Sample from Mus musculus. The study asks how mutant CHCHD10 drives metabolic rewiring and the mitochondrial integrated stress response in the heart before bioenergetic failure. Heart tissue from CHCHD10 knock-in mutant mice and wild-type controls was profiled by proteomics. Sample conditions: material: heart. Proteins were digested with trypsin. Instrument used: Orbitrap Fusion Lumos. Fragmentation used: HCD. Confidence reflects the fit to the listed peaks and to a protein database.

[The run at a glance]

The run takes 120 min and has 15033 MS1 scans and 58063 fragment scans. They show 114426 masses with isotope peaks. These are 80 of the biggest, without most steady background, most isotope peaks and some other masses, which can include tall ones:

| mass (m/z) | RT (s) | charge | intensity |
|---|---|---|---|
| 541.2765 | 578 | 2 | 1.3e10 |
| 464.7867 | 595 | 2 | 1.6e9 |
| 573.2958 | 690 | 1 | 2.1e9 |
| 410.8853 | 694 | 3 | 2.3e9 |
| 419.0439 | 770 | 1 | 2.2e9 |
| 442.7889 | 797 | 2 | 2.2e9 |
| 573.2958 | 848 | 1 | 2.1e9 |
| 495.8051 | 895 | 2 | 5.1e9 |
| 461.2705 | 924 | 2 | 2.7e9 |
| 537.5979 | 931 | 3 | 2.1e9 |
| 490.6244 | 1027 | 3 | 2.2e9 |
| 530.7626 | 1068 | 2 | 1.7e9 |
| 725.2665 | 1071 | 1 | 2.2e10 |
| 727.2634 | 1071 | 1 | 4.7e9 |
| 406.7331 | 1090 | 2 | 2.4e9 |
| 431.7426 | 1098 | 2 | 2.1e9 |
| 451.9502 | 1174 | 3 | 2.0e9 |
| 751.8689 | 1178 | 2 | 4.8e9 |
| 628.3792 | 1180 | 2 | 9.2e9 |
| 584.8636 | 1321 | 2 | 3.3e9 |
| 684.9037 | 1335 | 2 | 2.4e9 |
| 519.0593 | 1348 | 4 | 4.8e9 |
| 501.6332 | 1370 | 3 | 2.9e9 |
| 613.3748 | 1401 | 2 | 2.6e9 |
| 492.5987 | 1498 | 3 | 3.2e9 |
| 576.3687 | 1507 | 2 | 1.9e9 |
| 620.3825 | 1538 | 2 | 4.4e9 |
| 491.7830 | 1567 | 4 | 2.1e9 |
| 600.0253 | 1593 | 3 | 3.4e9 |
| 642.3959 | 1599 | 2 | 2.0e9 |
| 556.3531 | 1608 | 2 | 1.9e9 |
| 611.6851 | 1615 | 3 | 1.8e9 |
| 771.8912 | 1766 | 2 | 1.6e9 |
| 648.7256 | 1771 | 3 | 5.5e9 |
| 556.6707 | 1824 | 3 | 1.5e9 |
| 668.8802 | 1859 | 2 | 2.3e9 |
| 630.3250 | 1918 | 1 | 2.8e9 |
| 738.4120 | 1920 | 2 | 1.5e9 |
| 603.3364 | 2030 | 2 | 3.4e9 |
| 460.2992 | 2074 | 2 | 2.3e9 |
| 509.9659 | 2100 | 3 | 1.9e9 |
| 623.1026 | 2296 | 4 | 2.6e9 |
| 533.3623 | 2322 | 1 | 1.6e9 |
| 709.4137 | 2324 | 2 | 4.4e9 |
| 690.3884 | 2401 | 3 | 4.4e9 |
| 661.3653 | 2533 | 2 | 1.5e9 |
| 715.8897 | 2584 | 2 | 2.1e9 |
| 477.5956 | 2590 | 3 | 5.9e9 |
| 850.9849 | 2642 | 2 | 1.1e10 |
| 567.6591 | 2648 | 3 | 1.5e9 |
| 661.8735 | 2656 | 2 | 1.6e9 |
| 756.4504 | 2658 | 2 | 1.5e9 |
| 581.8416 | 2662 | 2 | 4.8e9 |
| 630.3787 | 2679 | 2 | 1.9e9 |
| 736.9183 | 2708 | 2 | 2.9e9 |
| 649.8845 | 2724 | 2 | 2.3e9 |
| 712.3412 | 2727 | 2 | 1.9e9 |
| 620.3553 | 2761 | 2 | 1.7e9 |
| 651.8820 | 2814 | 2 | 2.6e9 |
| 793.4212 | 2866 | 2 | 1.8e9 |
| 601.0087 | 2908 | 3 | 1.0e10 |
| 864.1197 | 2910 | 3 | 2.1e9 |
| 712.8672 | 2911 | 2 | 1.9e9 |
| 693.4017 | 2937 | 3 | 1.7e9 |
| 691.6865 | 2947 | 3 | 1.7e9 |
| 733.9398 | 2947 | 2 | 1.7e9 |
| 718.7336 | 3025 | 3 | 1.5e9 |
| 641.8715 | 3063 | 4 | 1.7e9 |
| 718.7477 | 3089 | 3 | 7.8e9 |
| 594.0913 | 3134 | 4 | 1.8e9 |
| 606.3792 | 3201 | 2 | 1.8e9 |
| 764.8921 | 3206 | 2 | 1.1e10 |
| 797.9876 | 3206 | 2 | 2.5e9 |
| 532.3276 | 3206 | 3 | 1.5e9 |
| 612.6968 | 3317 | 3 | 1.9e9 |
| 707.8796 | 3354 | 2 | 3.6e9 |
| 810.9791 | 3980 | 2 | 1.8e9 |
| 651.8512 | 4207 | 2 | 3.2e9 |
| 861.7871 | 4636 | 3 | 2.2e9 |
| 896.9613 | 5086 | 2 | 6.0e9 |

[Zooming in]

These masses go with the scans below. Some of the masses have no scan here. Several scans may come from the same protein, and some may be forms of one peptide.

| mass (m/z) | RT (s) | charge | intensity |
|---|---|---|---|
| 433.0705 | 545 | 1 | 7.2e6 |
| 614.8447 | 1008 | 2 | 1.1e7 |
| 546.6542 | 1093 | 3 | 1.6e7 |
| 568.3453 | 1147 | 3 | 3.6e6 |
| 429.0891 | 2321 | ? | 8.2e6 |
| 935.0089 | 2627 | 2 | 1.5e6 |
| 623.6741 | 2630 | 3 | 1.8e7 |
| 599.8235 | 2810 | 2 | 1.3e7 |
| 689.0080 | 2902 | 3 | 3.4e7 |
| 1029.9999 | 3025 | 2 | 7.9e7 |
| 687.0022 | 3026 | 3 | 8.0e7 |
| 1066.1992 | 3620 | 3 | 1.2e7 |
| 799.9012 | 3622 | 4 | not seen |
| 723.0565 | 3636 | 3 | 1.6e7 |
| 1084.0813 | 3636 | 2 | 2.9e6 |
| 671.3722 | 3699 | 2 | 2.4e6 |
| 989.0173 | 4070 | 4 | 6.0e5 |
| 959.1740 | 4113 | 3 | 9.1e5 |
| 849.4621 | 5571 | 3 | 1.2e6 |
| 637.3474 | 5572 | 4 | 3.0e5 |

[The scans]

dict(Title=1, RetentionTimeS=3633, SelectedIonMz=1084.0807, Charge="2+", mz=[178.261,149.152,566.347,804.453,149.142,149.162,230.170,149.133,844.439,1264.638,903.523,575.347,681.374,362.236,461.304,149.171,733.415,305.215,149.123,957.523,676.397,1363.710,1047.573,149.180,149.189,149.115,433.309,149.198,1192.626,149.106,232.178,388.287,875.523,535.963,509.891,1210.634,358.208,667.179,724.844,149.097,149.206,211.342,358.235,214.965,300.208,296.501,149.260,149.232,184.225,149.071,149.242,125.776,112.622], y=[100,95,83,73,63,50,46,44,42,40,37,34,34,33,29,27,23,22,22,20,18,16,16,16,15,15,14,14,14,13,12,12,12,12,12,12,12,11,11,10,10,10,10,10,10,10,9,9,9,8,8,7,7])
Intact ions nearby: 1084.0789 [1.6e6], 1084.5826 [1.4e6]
Rank 1: [TMTpro]-GVNTGAVGSYIYDK[TMTpro]D (prob. 99%)
Source protein: Cysteine-rich protein 2 (Crip2, Q9DCT8)
Peak assignments: 566.35 (y2); 681.37 (y3); 844.44 (y4); 957.52 (y5); 1264.64 (y8); 1363.71 (y9); 362.24 (b1); 461.30 (b2); 575.35 (b3); 676.40 (b4); 733.42 (b5); 804.45 (b6); 903.52 (b7); 1047.57 (b9); 1210.63 (b10); 1192.63 (b10-H2O); 433.31 (a2); 875.52 (a7); 305.22 (intact tag)

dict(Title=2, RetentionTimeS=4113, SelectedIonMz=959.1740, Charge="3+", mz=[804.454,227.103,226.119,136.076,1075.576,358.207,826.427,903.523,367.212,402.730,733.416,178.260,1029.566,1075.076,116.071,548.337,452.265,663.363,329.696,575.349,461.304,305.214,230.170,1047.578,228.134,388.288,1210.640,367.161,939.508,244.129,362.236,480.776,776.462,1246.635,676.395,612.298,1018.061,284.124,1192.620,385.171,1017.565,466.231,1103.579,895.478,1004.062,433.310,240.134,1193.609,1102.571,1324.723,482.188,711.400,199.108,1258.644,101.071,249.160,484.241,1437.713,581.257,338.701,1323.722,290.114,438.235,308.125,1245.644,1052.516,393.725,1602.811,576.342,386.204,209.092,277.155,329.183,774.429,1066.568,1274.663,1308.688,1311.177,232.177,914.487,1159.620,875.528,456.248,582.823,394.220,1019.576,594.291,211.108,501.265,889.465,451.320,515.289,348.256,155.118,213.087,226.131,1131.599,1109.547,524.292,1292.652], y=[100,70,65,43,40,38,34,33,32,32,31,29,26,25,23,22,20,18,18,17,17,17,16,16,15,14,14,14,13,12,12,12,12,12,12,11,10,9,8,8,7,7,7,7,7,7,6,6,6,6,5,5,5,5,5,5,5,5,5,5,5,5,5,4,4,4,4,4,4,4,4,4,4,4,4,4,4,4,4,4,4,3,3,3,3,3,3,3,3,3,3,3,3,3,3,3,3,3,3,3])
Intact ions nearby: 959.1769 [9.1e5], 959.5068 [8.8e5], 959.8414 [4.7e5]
Against scan 1, the neutral mass is about 708.35 Da heavier. Shared peaks include scan 1's b2, b3, b4, b5, b6, b7, b9 and b10.
Rank 1: [TMTpro]-GVNTGAVGSYIYDK[TMTpro]DPEGTVQP (prob. 99%)
Source protein: Cysteine-rich protein 2 (Crip2, Q9DCT8)
Peak assignments: 116.07 (y1); 244.13 (y2); 501.27 (y5); 362.24 (b1); 461.30 (b2); 575.35 (b3); 676.40 (b4); 733.42 (b5); 804.45 (b6); 903.52 (b7); 1047.58 (b9); 1210.64 (b10); 1323.72 (b11); 1017.57 (b14²⁺); 1075.08 (b15²⁺); 226.12 (y2-H2O); 227.10 (y2-NH3); 484.24 (y5-NH3); 612.30 (y6-H2O); 1029.57 (b9-H2O); 1192.62 (b10-H2O); 1193.61 (b10-NH3); 1066.57 (b15-NH3²⁺); 1258.64 (b19-NH3²⁺); 433.31 (a2); 776.46 (a6); 875.53 (a7); 1019.58 (a9); 213.09 (int(DP)); 228.13 (int(VQ)); 249.16 (int(YI-CO)); 277.16 (int(YI)); 284.12 (int(PEG)); 290.11 (int(GSY-H2O)); 308.13 (int(GSY)); 329.18 (int(TVQ)); 385.17 (int(PEGT)); 386.20 (int(GTVQ)); 548.34 (int(DK[TMTpro])); 663.36 (int(DK[TMTpro]D)); 711.40 (int(YDK[TMTpro])); 774.43 (int(K[TMTpro]DPE)); 826.43 (int(YDK[TMTpro]D)); 101.07 (imm. Q); 136.08 (imm. Y); 305.21 (intact tag); 1018.06 (b14²⁺+i); 1075.58 (b15²⁺+i); 1324.72 (b11+i)

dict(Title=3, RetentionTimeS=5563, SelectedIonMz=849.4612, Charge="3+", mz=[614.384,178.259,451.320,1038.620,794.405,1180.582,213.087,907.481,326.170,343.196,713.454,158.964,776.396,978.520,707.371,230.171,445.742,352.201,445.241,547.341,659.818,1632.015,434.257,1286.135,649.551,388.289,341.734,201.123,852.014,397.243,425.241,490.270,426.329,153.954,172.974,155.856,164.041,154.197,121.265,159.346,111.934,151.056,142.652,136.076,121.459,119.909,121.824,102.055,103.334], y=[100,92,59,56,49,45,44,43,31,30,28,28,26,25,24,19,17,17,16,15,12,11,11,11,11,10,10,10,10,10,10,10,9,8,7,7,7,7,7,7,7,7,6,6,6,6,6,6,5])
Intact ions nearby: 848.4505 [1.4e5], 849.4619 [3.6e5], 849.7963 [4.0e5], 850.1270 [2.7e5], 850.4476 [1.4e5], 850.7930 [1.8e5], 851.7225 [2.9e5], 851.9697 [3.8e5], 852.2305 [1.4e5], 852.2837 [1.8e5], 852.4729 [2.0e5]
Rank 1: [TMTpro]-ELC[Carbamidomethyl]SLASDLSQPDLVYK[TMTpro] (prob. 99%)
Source protein: Proteasome adapter and scaffold protein ECM29 (Ecpas, Q6PDI5)
Peak assignments: 451.32 (y1); 614.38 (y2); 713.45 (y3); 1038.62 (y6); 434.26 (b1); 547.34 (b2); 707.37 (b3); 794.41 (b4); 907.48 (b5); 978.52 (b6); 1180.58 (b8); 776.40 (b4-H2O); 201.12 (int(SL)); 213.09 (int(PD)); 326.17 (int(PDL)); 425.24 (int(PDLV)); 102.06 (imm. E); 136.08 (imm. Y)

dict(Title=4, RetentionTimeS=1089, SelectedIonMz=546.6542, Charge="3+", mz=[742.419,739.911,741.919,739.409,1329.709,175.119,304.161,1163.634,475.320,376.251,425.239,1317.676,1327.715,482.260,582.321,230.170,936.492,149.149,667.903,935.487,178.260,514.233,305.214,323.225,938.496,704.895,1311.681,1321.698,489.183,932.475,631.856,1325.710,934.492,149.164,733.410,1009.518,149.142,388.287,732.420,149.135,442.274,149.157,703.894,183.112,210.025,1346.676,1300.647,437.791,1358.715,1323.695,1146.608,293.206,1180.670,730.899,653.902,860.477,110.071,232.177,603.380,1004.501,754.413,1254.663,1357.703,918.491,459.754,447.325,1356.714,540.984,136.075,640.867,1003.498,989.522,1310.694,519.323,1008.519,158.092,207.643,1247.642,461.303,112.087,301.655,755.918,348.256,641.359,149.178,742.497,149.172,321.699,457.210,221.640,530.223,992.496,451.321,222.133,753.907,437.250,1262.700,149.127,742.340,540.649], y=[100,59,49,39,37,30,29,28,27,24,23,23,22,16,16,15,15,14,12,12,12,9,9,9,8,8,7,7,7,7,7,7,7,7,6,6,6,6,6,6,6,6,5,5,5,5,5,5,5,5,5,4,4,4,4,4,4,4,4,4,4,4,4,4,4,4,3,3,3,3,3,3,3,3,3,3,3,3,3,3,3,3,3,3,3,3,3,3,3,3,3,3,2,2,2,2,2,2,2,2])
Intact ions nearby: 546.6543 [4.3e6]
Rank 1: [TMTpro]-AVPSK[TMTpro]NEER (prob. 90%)
Source protein: Isoform 2 of Aspartyl/asparaginyl beta-hydroxylase (Asph, Q8BSY0-2) (or a close relative)
Peak assignments: 175.12 (y1); 304.16 (y2); 1163.63 (y7); 582.32 (y7²⁺); 1262.70 (y8); 631.86 (y8²⁺); 376.25 (b1); 475.32 (b2); 603.38 (b6²⁺); 667.90 (b7²⁺); 732.42 (b8²⁺); 158.09 (y1-NH3); 530.22 (y4-NH3); 1146.61 (y7-NH3); 348.26 (a1); 447.33 (a2); 540.65 (precursor-H2O³⁺); 540.98 (precursor-NH3³⁺); 860.48 (int(PSK[TMTpro]NE)); 989.52 (int(PSK[TMTpro]NEE)); 112.09 (imm. R-NH3); 305.21 (intact tag)

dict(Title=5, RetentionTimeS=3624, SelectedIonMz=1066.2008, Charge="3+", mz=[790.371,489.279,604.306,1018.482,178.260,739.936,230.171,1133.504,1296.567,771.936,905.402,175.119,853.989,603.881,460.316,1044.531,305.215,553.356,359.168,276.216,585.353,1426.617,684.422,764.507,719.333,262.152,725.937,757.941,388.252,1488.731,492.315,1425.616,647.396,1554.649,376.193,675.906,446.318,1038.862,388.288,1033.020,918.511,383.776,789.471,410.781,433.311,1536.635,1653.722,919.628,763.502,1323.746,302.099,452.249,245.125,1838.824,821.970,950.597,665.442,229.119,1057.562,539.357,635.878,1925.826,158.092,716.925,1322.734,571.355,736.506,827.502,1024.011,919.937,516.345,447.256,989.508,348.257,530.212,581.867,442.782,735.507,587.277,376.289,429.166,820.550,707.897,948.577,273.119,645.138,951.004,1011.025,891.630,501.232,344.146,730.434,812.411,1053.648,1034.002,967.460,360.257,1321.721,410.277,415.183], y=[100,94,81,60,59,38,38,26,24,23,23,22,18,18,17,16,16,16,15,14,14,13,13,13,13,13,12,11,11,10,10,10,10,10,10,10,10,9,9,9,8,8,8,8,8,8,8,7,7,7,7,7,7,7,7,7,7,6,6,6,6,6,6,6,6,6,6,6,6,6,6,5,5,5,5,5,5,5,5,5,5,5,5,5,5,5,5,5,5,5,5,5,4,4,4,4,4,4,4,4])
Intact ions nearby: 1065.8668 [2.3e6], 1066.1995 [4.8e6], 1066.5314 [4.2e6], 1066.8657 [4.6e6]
Rank 1: [TMTpro]-M[Oxidation]K[TMTpro]VWTSGQVEEYDLDADDINSR with an M+1 precursor (prob. 99%)
Source protein: Aquaporin-1 (Aqp1, Q02013)
Peak assignments: 175.12 (y1); 262.15 (y2); 376.19 (y3); 489.28 (y4); 604.31 (y5); 719.33 (y6); 790.37 (y7); 905.40 (y8); 1018.48 (y9); 1133.50 (y10); 1296.57 (y11); 1425.62 (y12); 1554.65 (y13); 1653.72 (y14); 1838.82 (y16); 1925.83 (y17); 452.25 (b1); 442.78 (b2²⁺); 492.32 (b3²⁺); 585.35 (b4²⁺); 635.88 (b5²⁺); 707.90 (b7²⁺); 771.94 (b8²⁺); 158.09 (y1-NH3); 245.13 (y2-NH3); 359.17 (y3-NH3); 587.28 (y5-NH3); 501.23 (y9-NH3²⁺); 1536.64 (y13-H2O); 820.55 (b2-CH4SO); 919.63 (b3-CH4SO); 1044.53 (precursor-CH4SO³⁺); 229.12 (int(VE)); 273.12 (int(SGQ)); 302.10 (int(DAD)); 344.15 (int(DLD)); 415.18 (int(DLDA)); 305.22 (intact tag); 1426.62 (y12+i)

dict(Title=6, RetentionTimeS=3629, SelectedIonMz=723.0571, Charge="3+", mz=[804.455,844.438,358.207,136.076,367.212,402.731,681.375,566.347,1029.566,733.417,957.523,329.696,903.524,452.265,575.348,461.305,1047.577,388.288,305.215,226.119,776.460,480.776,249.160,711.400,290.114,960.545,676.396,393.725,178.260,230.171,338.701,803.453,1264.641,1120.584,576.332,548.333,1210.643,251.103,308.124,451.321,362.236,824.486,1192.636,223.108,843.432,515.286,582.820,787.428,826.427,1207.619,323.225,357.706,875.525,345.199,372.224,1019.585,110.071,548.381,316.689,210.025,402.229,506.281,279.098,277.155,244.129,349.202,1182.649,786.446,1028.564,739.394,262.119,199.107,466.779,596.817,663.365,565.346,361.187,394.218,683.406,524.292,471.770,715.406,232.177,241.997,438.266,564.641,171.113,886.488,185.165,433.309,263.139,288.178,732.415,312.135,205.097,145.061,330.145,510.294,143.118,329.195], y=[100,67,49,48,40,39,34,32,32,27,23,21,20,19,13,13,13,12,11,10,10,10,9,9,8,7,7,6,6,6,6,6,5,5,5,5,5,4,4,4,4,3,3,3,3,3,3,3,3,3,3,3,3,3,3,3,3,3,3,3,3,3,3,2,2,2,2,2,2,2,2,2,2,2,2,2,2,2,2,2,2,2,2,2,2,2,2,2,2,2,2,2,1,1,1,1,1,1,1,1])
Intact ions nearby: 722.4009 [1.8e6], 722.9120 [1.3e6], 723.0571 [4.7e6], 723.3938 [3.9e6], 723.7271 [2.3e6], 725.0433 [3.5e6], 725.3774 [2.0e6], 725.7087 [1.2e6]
The same neutral mass as scan 1, in a different charge state and at about the same time. The peaks in common include that scan's b7, b9, b10, y2, y3, y4, y5 and y8.
Rank 1: [TMTpro]-GVNTGAVGSYIYDK[TMTpro]D (prob. 99%)
Source protein: Cysteine-rich protein 2 (Crip2, Q9DCT8)
Peak assignments: 566.35 (y2); 681.38 (y3); 844.44 (y4); 957.52 (y5); 1120.58 (y6); 1207.62 (y7); 1264.64 (y8); 362.24 (b1); 461.31 (b2); 575.35 (b3); 676.40 (b4); 733.42 (b5); 804.46 (b6); 903.52 (b7); 960.55 (b8); 1047.58 (b9); 1210.64 (b10); 548.33 (y2-H2O); 663.37 (y3-H2O); 826.43 (y4-H2O); 715.41 (b5-H2O); 786.45 (b6-H2O); 787.43 (b6-NH3); 1029.57 (b9-H2O); 1192.64 (b10-H2O); 433.31 (a2); 776.46 (a6); 875.53 (a7); 1019.59 (a9); 1182.65 (a10); 143.12 (int(AV-CO)); 145.06 (int(GS)); 171.11 (int(AV)); 223.11 (int(SY-CO)); 226.12 (int(VGS-H2O)); 244.13 (int(VGS)); 249.16 (int(YI-CO)); 251.10 (int(SY)); 277.16 (int(YI)); 279.10 (int(YD)); 290.11 (int(GSY-H2O)); 308.12 (int(GSY)); 711.40 (int(YDK[TMTpro])); 824.49 (int(IYDK[TMTpro])); 136.08 (imm. Y); 305.22 (intact tag)

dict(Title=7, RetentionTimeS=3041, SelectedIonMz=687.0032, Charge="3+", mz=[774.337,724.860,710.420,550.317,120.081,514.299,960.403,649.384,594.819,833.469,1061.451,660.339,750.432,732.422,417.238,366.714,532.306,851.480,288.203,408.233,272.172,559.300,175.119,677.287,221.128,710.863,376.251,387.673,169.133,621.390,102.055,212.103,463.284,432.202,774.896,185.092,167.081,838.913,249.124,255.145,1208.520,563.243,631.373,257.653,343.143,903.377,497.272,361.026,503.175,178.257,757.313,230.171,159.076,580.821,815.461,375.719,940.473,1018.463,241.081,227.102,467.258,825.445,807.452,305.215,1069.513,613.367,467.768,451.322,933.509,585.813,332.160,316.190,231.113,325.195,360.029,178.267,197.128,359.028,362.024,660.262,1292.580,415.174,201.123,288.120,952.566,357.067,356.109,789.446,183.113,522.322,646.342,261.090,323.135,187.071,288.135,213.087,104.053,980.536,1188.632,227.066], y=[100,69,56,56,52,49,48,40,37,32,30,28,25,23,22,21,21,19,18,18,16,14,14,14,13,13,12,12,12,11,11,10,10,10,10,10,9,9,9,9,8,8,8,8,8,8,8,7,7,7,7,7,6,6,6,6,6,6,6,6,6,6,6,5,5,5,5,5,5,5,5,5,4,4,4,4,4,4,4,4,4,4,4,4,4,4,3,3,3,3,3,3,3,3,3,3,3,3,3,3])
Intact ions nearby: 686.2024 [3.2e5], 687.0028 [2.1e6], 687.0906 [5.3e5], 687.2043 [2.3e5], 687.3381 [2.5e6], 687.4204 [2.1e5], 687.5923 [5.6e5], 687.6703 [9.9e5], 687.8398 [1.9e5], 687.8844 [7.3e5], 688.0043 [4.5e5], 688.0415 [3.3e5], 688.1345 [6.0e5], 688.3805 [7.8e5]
Rank 1: [TMTpro]-ASSVTTFTGEPNMC[Carbamidomethyl]PR (prob. 99%)
Source protein: Cysteine-rich protein 2 (Crip2, Q9DCT8)
Peak assignments: 175.12 (y1); 272.17 (y2); 432.20 (y3); 563.24 (y4); 677.29 (y5); 774.34 (y6); 387.67 (y6²⁺); 903.38 (y7); 960.40 (y8); 1061.45 (y9); 1208.52 (y10); 376.25 (b1); 463.28 (b2); 550.32 (b3); 649.38 (b4); 750.43 (b5); 851.48 (b6); 255.15 (y2-NH3); 415.17 (y3-NH3); 660.26 (y5-NH3); 757.31 (y6-NH3); 532.31 (b3-H2O); 631.37 (b4-H2O); 732.42 (b5-H2O); 833.47 (b6-H2O); 980.54 (b7-H2O); 522.32 (a3); 621.39 (a4); 159.08 (int(TG)); 183.11 (int(VT-H2O)); 187.07 (int(GE)); 201.12 (int(VT)); 212.10 (int(PN)); 221.13 (int(TF-CO)); 227.10 (int(EP)); 231.11 (int(TF-H2O)); 249.12 (int(TF)); 288.12 (int(TGE)); 343.14 (int(PNM)); 503.18 (int(PNMC[Carbamidomethyl])); 102.06 (imm. E); 104.05 (imm. M); 120.08 (imm. F); 305.22 (intact tag)

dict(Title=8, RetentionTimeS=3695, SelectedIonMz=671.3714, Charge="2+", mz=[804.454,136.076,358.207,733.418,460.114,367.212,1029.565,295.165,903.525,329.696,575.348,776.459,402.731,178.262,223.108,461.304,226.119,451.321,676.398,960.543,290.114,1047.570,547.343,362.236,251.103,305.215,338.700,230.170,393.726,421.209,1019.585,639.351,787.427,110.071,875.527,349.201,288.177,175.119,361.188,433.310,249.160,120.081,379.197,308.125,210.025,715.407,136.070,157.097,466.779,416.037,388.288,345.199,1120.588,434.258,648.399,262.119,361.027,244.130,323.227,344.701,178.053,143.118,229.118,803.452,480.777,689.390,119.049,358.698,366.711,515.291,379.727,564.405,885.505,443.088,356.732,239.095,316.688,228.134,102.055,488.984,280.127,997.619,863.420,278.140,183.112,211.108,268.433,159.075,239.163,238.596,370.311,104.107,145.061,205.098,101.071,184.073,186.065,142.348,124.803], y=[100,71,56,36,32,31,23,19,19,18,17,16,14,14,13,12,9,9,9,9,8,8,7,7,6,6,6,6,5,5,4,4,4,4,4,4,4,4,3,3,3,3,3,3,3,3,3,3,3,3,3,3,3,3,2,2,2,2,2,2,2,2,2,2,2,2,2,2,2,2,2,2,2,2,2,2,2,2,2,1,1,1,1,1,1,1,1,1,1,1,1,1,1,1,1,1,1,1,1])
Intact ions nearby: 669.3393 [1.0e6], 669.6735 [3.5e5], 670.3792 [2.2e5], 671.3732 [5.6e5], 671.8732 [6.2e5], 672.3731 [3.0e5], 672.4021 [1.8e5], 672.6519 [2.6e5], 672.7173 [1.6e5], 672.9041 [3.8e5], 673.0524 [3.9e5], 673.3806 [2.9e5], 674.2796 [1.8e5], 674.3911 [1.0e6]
Against scan 1, the neutral mass is about 825.42 Da lighter. Recurring here: that scan's b1, b2, b3, b4, b5, b6, b7 and b9.
Rank 1: [TMTpro]-GVNTGAVGSYI (prob. 99%)
Source protein: Cysteine-rich protein 2 (Crip2, Q9DCT8)
Peak assignments: 295.17 (y2); 362.24 (b1); 461.30 (b2); 575.35 (b3); 676.40 (b4); 733.42 (b5); 804.45 (b6); 903.53 (b7); 960.54 (b8); 1047.57 (b9); 421.21 (y4-H2O); 863.42 (y9-H2O); 715.41 (b5-H2O); 787.43 (b6-NH3); 885.51 (b7-H2O); 1029.57 (b9-H2O); 433.31 (a2); 648.40 (a4); 776.46 (a6); 875.53 (a7); 1019.59 (a9); 145.06 (int(GS)); 157.10 (int(VG)); 159.08 (int(TG)); 223.11 (int(SY-CO)); 226.12 (int(VGS-H2O)); 228.13 (int(GAV)); 244.13 (int(VGS)); 251.10 (int(SY)); 290.11 (int(GSY-H2O)); 308.13 (int(GSY)); 136.08 (imm. Y); 305.22 (intact tag)

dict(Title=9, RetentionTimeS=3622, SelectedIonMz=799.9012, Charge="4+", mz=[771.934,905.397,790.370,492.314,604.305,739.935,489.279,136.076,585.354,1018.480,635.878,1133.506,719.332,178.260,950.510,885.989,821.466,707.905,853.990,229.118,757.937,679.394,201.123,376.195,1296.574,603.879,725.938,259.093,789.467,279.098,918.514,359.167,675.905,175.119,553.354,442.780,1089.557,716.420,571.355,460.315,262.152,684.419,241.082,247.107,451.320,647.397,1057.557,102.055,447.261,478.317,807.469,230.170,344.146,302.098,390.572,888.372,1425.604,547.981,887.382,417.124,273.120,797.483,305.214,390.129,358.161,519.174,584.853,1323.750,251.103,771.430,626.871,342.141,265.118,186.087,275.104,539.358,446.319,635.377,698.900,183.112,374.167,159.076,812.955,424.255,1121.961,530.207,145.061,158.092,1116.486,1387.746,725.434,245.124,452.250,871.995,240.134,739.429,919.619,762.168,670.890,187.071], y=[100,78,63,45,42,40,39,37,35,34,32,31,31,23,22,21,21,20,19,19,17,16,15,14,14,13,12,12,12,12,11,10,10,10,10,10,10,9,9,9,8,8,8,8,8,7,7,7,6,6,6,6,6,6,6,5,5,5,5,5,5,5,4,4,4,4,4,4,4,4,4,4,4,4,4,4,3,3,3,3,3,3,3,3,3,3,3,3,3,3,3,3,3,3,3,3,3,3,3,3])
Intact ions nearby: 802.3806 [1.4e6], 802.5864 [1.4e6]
Rank 1: [TMTpro]-M[Oxidation]K[TMTpro]VWTSGQVEEYDLDADDINSR with an M+1 precursor (prob. 99%)
Source protein: Aquaporin-1 (Aqp1, Q02013)
Peak assignments: 175.12 (y1); 262.15 (y2); 376.20 (y3); 489.28 (y4); 604.31 (y5); 719.33 (y6); 790.37 (y7); 905.40 (y8); 1018.48 (y9); 1133.51 (y10); 1296.57 (y11); 1425.60 (y12); 452.25 (b1); 442.78 (b2²⁺); 492.31 (b3²⁺); 585.35 (b4²⁺); 635.88 (b5²⁺); 679.39 (b6²⁺); 707.91 (b7²⁺); 771.93 (b8²⁺); 821.47 (b9²⁺); 885.99 (b10²⁺); 950.51 (b11²⁺); 1089.56 (b13²⁺); 158.09 (y1-NH3); 245.12 (y2-NH3); 359.17 (y3-NH3); 887.38 (y8-H2O); 888.37 (y8-NH3); 1116.49 (y10-NH3); 919.62 (b3-CH4SO); 626.87 (b5-H2O²⁺); 698.90 (b7-H2O²⁺); 812.96 (b9-NH3²⁺); 424.26 (a1); 145.06 (int(SG)); 159.08 (int(DA-CO)); 186.09 (int(GQ)); 187.07 (int(DA)); 201.12 (int(VE-CO)); 229.12 (int(VE)); 241.08 (int(EE-H2O)); 251.10 (int(YD-CO)); 259.09 (int(EE)); 273.12 (int(SGQ)); 279.10 (int(YD)); 302.10 (int(DAD)); 344.15 (int(DLD)); 358.16 (int(VEE)); 374.17 (int(TSGQ)); 417.12 (int(DADD)); 102.06 (imm. E); 136.08 (imm. Y); 305.21 (intact tag)

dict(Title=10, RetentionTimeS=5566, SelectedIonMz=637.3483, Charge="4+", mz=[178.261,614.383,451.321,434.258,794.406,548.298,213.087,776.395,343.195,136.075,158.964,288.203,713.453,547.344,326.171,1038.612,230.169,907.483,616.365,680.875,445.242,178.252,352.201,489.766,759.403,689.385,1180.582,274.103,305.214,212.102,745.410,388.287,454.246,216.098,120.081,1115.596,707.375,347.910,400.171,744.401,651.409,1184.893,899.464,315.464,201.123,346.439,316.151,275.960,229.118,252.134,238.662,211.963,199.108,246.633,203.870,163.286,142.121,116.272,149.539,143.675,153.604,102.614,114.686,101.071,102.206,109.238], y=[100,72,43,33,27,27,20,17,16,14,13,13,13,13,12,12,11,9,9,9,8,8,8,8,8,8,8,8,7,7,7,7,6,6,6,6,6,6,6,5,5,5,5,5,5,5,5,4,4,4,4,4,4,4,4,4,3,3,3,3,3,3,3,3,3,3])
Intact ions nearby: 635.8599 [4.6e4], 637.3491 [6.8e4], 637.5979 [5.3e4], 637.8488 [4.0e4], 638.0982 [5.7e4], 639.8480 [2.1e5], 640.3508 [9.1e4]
The same neutral mass as scan 3, in a different charge state and at about the same time. The peaks in common include scan 3's b3, b4, b5, b8, y1, y2, y3 and y6.
Rank 1: [TMTpro]-ELC[Carbamidomethyl]SLASDLSQPDLVYK[TMTpro] (prob. 99%)
Source protein: Proteasome adapter and scaffold protein ECM29 (Ecpas, Q6PDI5)
Peak assignments: 451.32 (y1); 614.38 (y2); 713.45 (y3); 1038.61 (y6); 434.26 (b1); 547.34 (b2); 707.38 (b3); 794.41 (b4); 907.48 (b5); 1180.58 (b8); 776.40 (b4-H2O); 274.10 (int(ASD)); 316.15 (int(SDL)); 326.17 (int(PDL)); 101.07 (imm. Q); 136.08 (imm. Y); 305.21 (intact tag)

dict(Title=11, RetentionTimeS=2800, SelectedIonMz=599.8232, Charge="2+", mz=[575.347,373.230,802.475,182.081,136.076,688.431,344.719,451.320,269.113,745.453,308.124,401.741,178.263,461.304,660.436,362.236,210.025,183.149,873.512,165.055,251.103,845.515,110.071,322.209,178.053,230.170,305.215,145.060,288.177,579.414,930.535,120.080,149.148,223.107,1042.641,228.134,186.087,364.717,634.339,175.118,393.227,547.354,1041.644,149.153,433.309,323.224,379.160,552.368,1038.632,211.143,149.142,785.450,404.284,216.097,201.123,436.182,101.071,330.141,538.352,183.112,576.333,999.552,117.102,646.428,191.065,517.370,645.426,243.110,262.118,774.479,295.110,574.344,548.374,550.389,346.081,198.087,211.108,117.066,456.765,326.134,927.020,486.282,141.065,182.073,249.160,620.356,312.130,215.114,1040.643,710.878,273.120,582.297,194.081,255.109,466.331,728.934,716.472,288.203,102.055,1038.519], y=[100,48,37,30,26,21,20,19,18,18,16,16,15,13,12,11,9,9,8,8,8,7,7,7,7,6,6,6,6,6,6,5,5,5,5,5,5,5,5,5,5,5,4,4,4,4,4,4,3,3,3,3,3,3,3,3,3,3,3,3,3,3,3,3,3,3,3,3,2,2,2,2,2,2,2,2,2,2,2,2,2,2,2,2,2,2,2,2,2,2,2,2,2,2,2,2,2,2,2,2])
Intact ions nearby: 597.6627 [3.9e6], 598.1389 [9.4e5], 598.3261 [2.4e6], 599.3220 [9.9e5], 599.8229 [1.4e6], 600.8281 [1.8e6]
Rank 1: [TMTpro]-GVNIGGAGSY (prob. 99%)
Source protein: Cysteine-rich protein 2 (Crip2, Q9DCT8)
Peak assignments: 182.08 (y1); 269.11 (y2); 326.13 (y3); 362.24 (b1); 461.30 (b2); 575.35 (b3); 688.43 (b4); 745.45 (b5); 802.48 (b6); 873.51 (b7); 930.54 (b8); 251.10 (y2-H2O); 308.12 (y3-H2O); 379.16 (y4-H2O); 436.18 (y5-H2O); 785.45 (b6-NH3); 999.55 (b9-H2O); 433.31 (a2); 547.35 (a3); 660.44 (a4); 774.48 (a6); 845.52 (a7); 117.07 (int(GS-CO)); 145.06 (int(GS)); 186.09 (int(GGA)); 198.09 (int(AGS-H2O)); 216.10 (int(AGS)); 228.13 (int(NI)); 243.11 (int(GGAG)); 273.12 (int(GAGS)); 136.08 (imm. Y); 305.22 (intact tag)

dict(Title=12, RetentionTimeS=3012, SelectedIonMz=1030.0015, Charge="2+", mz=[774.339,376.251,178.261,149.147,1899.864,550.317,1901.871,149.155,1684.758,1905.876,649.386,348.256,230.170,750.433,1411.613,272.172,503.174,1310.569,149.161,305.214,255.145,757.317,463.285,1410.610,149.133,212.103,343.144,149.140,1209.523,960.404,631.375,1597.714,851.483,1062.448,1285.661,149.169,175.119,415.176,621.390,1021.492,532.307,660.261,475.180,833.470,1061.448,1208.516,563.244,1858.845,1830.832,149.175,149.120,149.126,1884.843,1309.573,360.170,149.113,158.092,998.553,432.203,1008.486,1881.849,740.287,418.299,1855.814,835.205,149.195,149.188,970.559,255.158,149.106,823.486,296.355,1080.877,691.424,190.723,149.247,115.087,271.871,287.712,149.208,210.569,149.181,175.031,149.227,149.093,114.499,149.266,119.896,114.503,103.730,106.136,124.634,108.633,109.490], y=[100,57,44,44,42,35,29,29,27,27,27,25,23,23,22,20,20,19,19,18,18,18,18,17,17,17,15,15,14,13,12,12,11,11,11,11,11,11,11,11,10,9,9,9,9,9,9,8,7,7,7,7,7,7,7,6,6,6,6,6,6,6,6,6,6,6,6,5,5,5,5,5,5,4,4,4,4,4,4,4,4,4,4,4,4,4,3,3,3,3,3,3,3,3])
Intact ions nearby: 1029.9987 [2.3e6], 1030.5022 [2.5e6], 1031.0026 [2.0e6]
Same neutral mass as scan 7, at another charge and at about the same time. Shared peaks include scan 7's y1, y2, y3, y4, y6, y8, y9 and y10.
Rank 1: [TMTpro]-ASSVTTFTGEPNMC[Carbamidomethyl]PR (prob. 99%)
Source protein: Cysteine-rich protein 2 (Crip2, Q9DCT8)
Peak assignments: 175.12 (y1); 272.17 (y2); 432.20 (y3); 563.24 (y4); 774.34 (y6); 960.40 (y8); 1061.45 (y9); 1208.52 (y10); 1309.57 (y11); 1410.61 (y12); 376.25 (b1); 463.29 (b2); 550.32 (b3); 649.39 (b4); 750.43 (b5); 851.48 (b6); 998.55 (b7); 1285.66 (b10); 158.09 (y1-NH3); 255.15 (y2-NH3); 415.18 (y3-NH3); 660.26 (y5-NH3); 757.32 (y6-NH3); 532.31 (b3-H2O); 631.38 (b4-H2O); 833.47 (b6-H2O); 348.26 (a1); 621.39 (a4); 823.49 (a6); 970.56 (a7); 1021.49 (precursor-NH3²⁺); 212.10 (int(PN)); 343.14 (int(PNM)); 503.17 (int(PNMC[Carbamidomethyl])); 305.21 (intact tag); 1062.45 (y9+i); 1411.61 (y12+i)

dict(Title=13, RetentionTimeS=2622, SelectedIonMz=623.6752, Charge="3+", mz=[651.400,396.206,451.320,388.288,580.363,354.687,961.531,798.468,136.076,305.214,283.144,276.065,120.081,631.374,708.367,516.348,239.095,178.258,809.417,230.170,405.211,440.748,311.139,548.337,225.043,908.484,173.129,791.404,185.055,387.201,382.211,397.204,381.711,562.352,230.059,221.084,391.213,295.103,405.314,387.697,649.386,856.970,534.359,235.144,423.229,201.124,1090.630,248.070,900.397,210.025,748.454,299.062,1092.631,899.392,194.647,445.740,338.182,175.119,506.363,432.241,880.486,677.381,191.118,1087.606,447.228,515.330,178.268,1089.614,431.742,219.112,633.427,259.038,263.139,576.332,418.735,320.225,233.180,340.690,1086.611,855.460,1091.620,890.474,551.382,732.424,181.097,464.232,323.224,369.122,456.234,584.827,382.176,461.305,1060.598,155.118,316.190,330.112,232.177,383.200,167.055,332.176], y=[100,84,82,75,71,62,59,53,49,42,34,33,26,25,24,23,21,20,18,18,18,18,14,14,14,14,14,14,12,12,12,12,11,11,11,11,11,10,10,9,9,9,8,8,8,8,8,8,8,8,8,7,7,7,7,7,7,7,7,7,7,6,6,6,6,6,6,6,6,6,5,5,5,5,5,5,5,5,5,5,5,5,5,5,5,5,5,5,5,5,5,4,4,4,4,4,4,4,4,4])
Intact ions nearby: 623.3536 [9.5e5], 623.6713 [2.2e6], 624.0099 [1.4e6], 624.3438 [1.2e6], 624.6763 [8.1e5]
Rank 1: C[Carbamidomethyl]DK[TMTpro]TVYFAEK[TMTpro] (prob. 99%)
Source protein: Cysteine-rich protein 2 (Crip2, Q9DCT8)
Peak assignments: 451.32 (y1); 580.36 (y2); 651.40 (y3); 798.47 (y4); 961.53 (y5); 1060.60 (y6); 276.07 (b2); 708.37 (b3); 354.69 (b3²⁺); 809.42 (b4); 405.21 (b4²⁺); 908.48 (b5); 562.35 (y2-H2O); 791.40 (b4-H2O); 396.21 (b4-H2O²⁺); 890.47 (b5-H2O); 445.74 (b5-H2O²⁺); 248.07 (a2); 880.49 (a5); 173.13 (int(TV-CO)); 191.12 (int(FA-CO)); 201.12 (int(TV)); 219.11 (int(FA)); 235.14 (int(VY-CO)); 263.14 (int(VY)); 283.14 (int(YF-CO)); 311.14 (int(YF)); 382.18 (int(YFA)); 506.36 (int(K[TMTpro]T-CO)); 516.35 (int(K[TMTpro]T-H2O)); 534.36 (int(K[TMTpro]T)); 548.34 (int(DK[TMTpro])); 631.37 (int(DK[TMTpro]T-H2O)); 633.43 (int(K[TMTpro]TV)); 649.39 (int(DK[TMTpro]T)); 748.45 (int(DK[TMTpro]TV)); 120.08 (imm. F); 136.08 (imm. Y); 305.21 (intact tag)

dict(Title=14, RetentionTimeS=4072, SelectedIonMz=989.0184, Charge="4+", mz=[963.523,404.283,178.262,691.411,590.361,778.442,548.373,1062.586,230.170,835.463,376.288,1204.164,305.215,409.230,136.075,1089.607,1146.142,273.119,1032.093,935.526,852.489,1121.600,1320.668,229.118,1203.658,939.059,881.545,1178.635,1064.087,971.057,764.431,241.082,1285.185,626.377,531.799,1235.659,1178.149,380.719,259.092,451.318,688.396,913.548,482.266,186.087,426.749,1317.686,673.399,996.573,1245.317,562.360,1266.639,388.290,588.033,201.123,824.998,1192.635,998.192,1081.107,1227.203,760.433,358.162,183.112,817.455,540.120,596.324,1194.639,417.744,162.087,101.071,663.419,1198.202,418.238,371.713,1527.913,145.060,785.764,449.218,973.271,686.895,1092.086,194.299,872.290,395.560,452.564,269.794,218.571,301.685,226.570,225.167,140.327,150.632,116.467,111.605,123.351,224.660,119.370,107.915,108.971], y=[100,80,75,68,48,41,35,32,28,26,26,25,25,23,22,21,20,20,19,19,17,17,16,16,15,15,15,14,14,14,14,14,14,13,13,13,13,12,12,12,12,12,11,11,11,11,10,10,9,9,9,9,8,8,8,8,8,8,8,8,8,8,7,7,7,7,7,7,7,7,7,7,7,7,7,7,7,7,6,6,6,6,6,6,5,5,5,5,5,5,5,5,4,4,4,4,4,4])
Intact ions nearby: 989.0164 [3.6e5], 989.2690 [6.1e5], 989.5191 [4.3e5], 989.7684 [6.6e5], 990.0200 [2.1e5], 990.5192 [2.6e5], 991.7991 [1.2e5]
Rank 1: [TMTpro]-VWTSGQVEEYDLDADDINSRVEM[Oxidation]K[TMTpro]PK[TMTpro] (prob. 99%)
Source protein: Aquaporin-1 (Aqp1, Q02013)
Peak assignments: 451.32 (y1); 548.37 (y2); 913.55 (y10²⁺); 971.06 (y11²⁺); 1064.09 (y13²⁺); 1121.60 (y14²⁺); 1178.15 (y15²⁺); 785.76 (y15³⁺); 1235.66 (y16²⁺); 404.28 (b1); 590.36 (b2); 691.41 (b3); 778.44 (b4); 835.46 (b5); 963.52 (b6); 1062.59 (b7); 1320.67 (b9); 881.55 (y10-CH4SO²⁺); 939.06 (y11-CH4SO²⁺); 1032.09 (y13-CH4SO²⁺); 1089.61 (y14-CH4SO²⁺); 1146.14 (y15-CH4SO²⁺); 1203.66 (y16-CH4SO²⁺); 673.40 (b3-H2O); 760.43 (b4-H2O); 817.46 (b5-H2O); 376.29 (a1); 562.36 (a2); 663.42 (a3); 935.53 (a6); 145.06 (int(SG)); 186.09 (int(GQ)); 201.12 (int(VE-CO)); 229.12 (int(VE)); 241.08 (int(EE-H2O)); 259.09 (int(EE)); 273.12 (int(SGQ)); 358.16 (int(VEE)); 101.07 (imm. Q); 136.08 (imm. Y); 305.22 (intact tag); 1204.16 (y16-CH4SO²⁺+i)

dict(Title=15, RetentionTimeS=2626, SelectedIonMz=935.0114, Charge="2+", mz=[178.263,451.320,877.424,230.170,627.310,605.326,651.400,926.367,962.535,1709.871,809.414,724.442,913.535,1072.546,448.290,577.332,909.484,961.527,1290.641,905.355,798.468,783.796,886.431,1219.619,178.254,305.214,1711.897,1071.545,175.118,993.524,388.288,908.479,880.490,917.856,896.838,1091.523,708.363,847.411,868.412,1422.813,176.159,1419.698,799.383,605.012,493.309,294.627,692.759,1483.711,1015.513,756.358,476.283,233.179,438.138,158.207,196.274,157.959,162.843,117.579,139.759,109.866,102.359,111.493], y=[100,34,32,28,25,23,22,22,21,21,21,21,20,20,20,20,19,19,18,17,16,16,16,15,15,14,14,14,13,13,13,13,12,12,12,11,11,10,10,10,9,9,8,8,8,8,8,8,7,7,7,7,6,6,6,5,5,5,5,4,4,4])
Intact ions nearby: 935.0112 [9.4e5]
Same neutral mass as scan 13, at another charge and at about the same time. The peaks in common include scan 13's b3, b4, b5, y1, y3, y4 and y5.
Rank 1: C[Carbamidomethyl]DK[TMTpro]TVYFAEK[TMTpro] (prob. 99%)
Source protein: Cysteine-rich protein 2 (Crip2, Q9DCT8)
Peak assignments: 451.32 (y1); 651.40 (y3); 798.47 (y4); 961.53 (y5); 708.36 (b3); 809.41 (b4); 908.48 (b5); 1071.55 (b6); 880.49 (a5); 305.21 (intact tag); 962.54 (y5+i)

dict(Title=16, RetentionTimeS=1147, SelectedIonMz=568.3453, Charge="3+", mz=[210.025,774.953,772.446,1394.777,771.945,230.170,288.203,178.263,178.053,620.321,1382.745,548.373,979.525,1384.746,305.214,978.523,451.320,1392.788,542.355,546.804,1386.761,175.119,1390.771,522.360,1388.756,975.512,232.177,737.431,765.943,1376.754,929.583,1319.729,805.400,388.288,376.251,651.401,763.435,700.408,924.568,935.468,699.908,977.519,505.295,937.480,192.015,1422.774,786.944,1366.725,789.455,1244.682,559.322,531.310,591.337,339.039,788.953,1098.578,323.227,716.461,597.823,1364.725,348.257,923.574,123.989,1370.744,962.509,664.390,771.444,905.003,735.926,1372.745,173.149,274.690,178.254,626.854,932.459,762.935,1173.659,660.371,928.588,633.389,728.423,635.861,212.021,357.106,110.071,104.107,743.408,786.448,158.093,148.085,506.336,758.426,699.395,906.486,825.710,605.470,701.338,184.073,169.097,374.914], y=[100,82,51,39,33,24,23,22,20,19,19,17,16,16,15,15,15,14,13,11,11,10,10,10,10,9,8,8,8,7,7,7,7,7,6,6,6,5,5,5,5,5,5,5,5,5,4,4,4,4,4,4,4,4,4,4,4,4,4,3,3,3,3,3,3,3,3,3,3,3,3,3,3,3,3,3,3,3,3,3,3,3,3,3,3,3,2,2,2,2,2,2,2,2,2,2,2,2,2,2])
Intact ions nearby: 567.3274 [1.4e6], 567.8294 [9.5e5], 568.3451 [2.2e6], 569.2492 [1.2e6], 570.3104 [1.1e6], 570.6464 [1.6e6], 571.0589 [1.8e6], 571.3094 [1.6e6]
Rank 1: [TMTpro]-AEDK[TMTpro]EAK[TMTpro] (prob. 90%)
Source protein: Isoform 2 of Aspartyl/asparaginyl beta-hydroxylase (Asph, Q8BSY0-2) (or a close relative)
Peak assignments: 451.32 (y1); 522.36 (y2); 651.40 (y3); 542.36 (y4²⁺); 664.39 (y6²⁺); 376.25 (b1); 505.30 (b2); 620.32 (b3); 591.34 (b5²⁺); 626.85 (b6²⁺); 633.39 (y3-H2O); 348.26 (a1); 305.21 (intact tag)

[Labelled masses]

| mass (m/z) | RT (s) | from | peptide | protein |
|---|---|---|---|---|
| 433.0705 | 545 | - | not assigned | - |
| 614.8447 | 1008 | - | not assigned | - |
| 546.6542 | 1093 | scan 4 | [TMTpro]-AVPSK[TMTpro]NEER | Asph (or a close relative) |
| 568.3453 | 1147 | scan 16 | [TMTpro]-AEDK[TMTpro]EAK[TMTpro] | Asph (or a close relative) |
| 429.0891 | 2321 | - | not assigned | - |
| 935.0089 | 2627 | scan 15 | C[Carbamidomethyl]DK[TMTpro]TVYFAEK[TMTpro] | Crip2 |
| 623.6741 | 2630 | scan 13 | C[Carbamidomethyl]DK[TMTpro]TVYFAEK[TMTpro] | Crip2 |
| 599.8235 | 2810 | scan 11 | [TMTpro]-GVNIGGAGSY | Crip2 |
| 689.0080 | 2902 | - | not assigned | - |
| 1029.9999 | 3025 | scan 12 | [TMTpro]-ASSVTTFTGEPNMC[Carbamidomethyl]PR | Crip2 |
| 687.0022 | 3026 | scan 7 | [TMTpro]-ASSVTTFTGEPNMC[Carbamidomethyl]PR | Crip2 |
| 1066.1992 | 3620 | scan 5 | [TMTpro]-M[Oxidation]K[TMTpro]VWTSGQVEEYDLDADDINSR with an M+1 precursor | Aqp1 |
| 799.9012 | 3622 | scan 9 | [TMTpro]-M[Oxidation]K[TMTpro]VWTSGQVEEYDLDADDINSR with an M+1 precursor | Aqp1 |
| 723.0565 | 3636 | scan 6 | [TMTpro]-GVNTGAVGSYIYDK[TMTpro]D | Crip2 |
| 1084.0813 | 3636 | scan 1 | [TMTpro]-GVNTGAVGSYIYDK[TMTpro]D | Crip2 |
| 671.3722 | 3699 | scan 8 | [TMTpro]-GVNTGAVGSYI | Crip2 |
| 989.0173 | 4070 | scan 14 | [TMTpro]-VWTSGQVEEYDLDADDINSRVEM[Oxidation]K[TMTpro]PK[TMTpro] | Aqp1 |
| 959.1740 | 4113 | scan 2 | [TMTpro]-GVNTGAVGSYIYDK[TMTpro]DPEGTVQP | Crip2 |
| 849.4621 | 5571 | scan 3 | [TMTpro]-ELC[Carbamidomethyl]SLASDLSQPDLVYK[TMTpro] | Ecpas |
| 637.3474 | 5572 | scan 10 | [TMTpro]-ELC[Carbamidomethyl]SLASDLSQPDLVYK[TMTpro] | Ecpas |

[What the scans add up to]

- Scans 1, 2, 6, 7, 8, 11, 12, 13 and 15: 6 peptides of Cysteine-rich protein 2 (Crip2, Q9DCT8). These scans cover residues 8-17, 66-75, 113-128 and 187-208 of its 208 residues.
- Scans 4 and 16: 2 peptides of Isoform 2 of Aspartyl/asparaginyl beta-hydroxylase (Asph, Q8BSY0-2). These scans cover residues 2-8 and 108-116 of its 207 residues. Each could also come from a close relative.
- Scans 5, 9 and 14: 2 peptides of Aquaporin-1 (Aqp1, Q02013). These scans cover residues 242-269 of its 269 residues.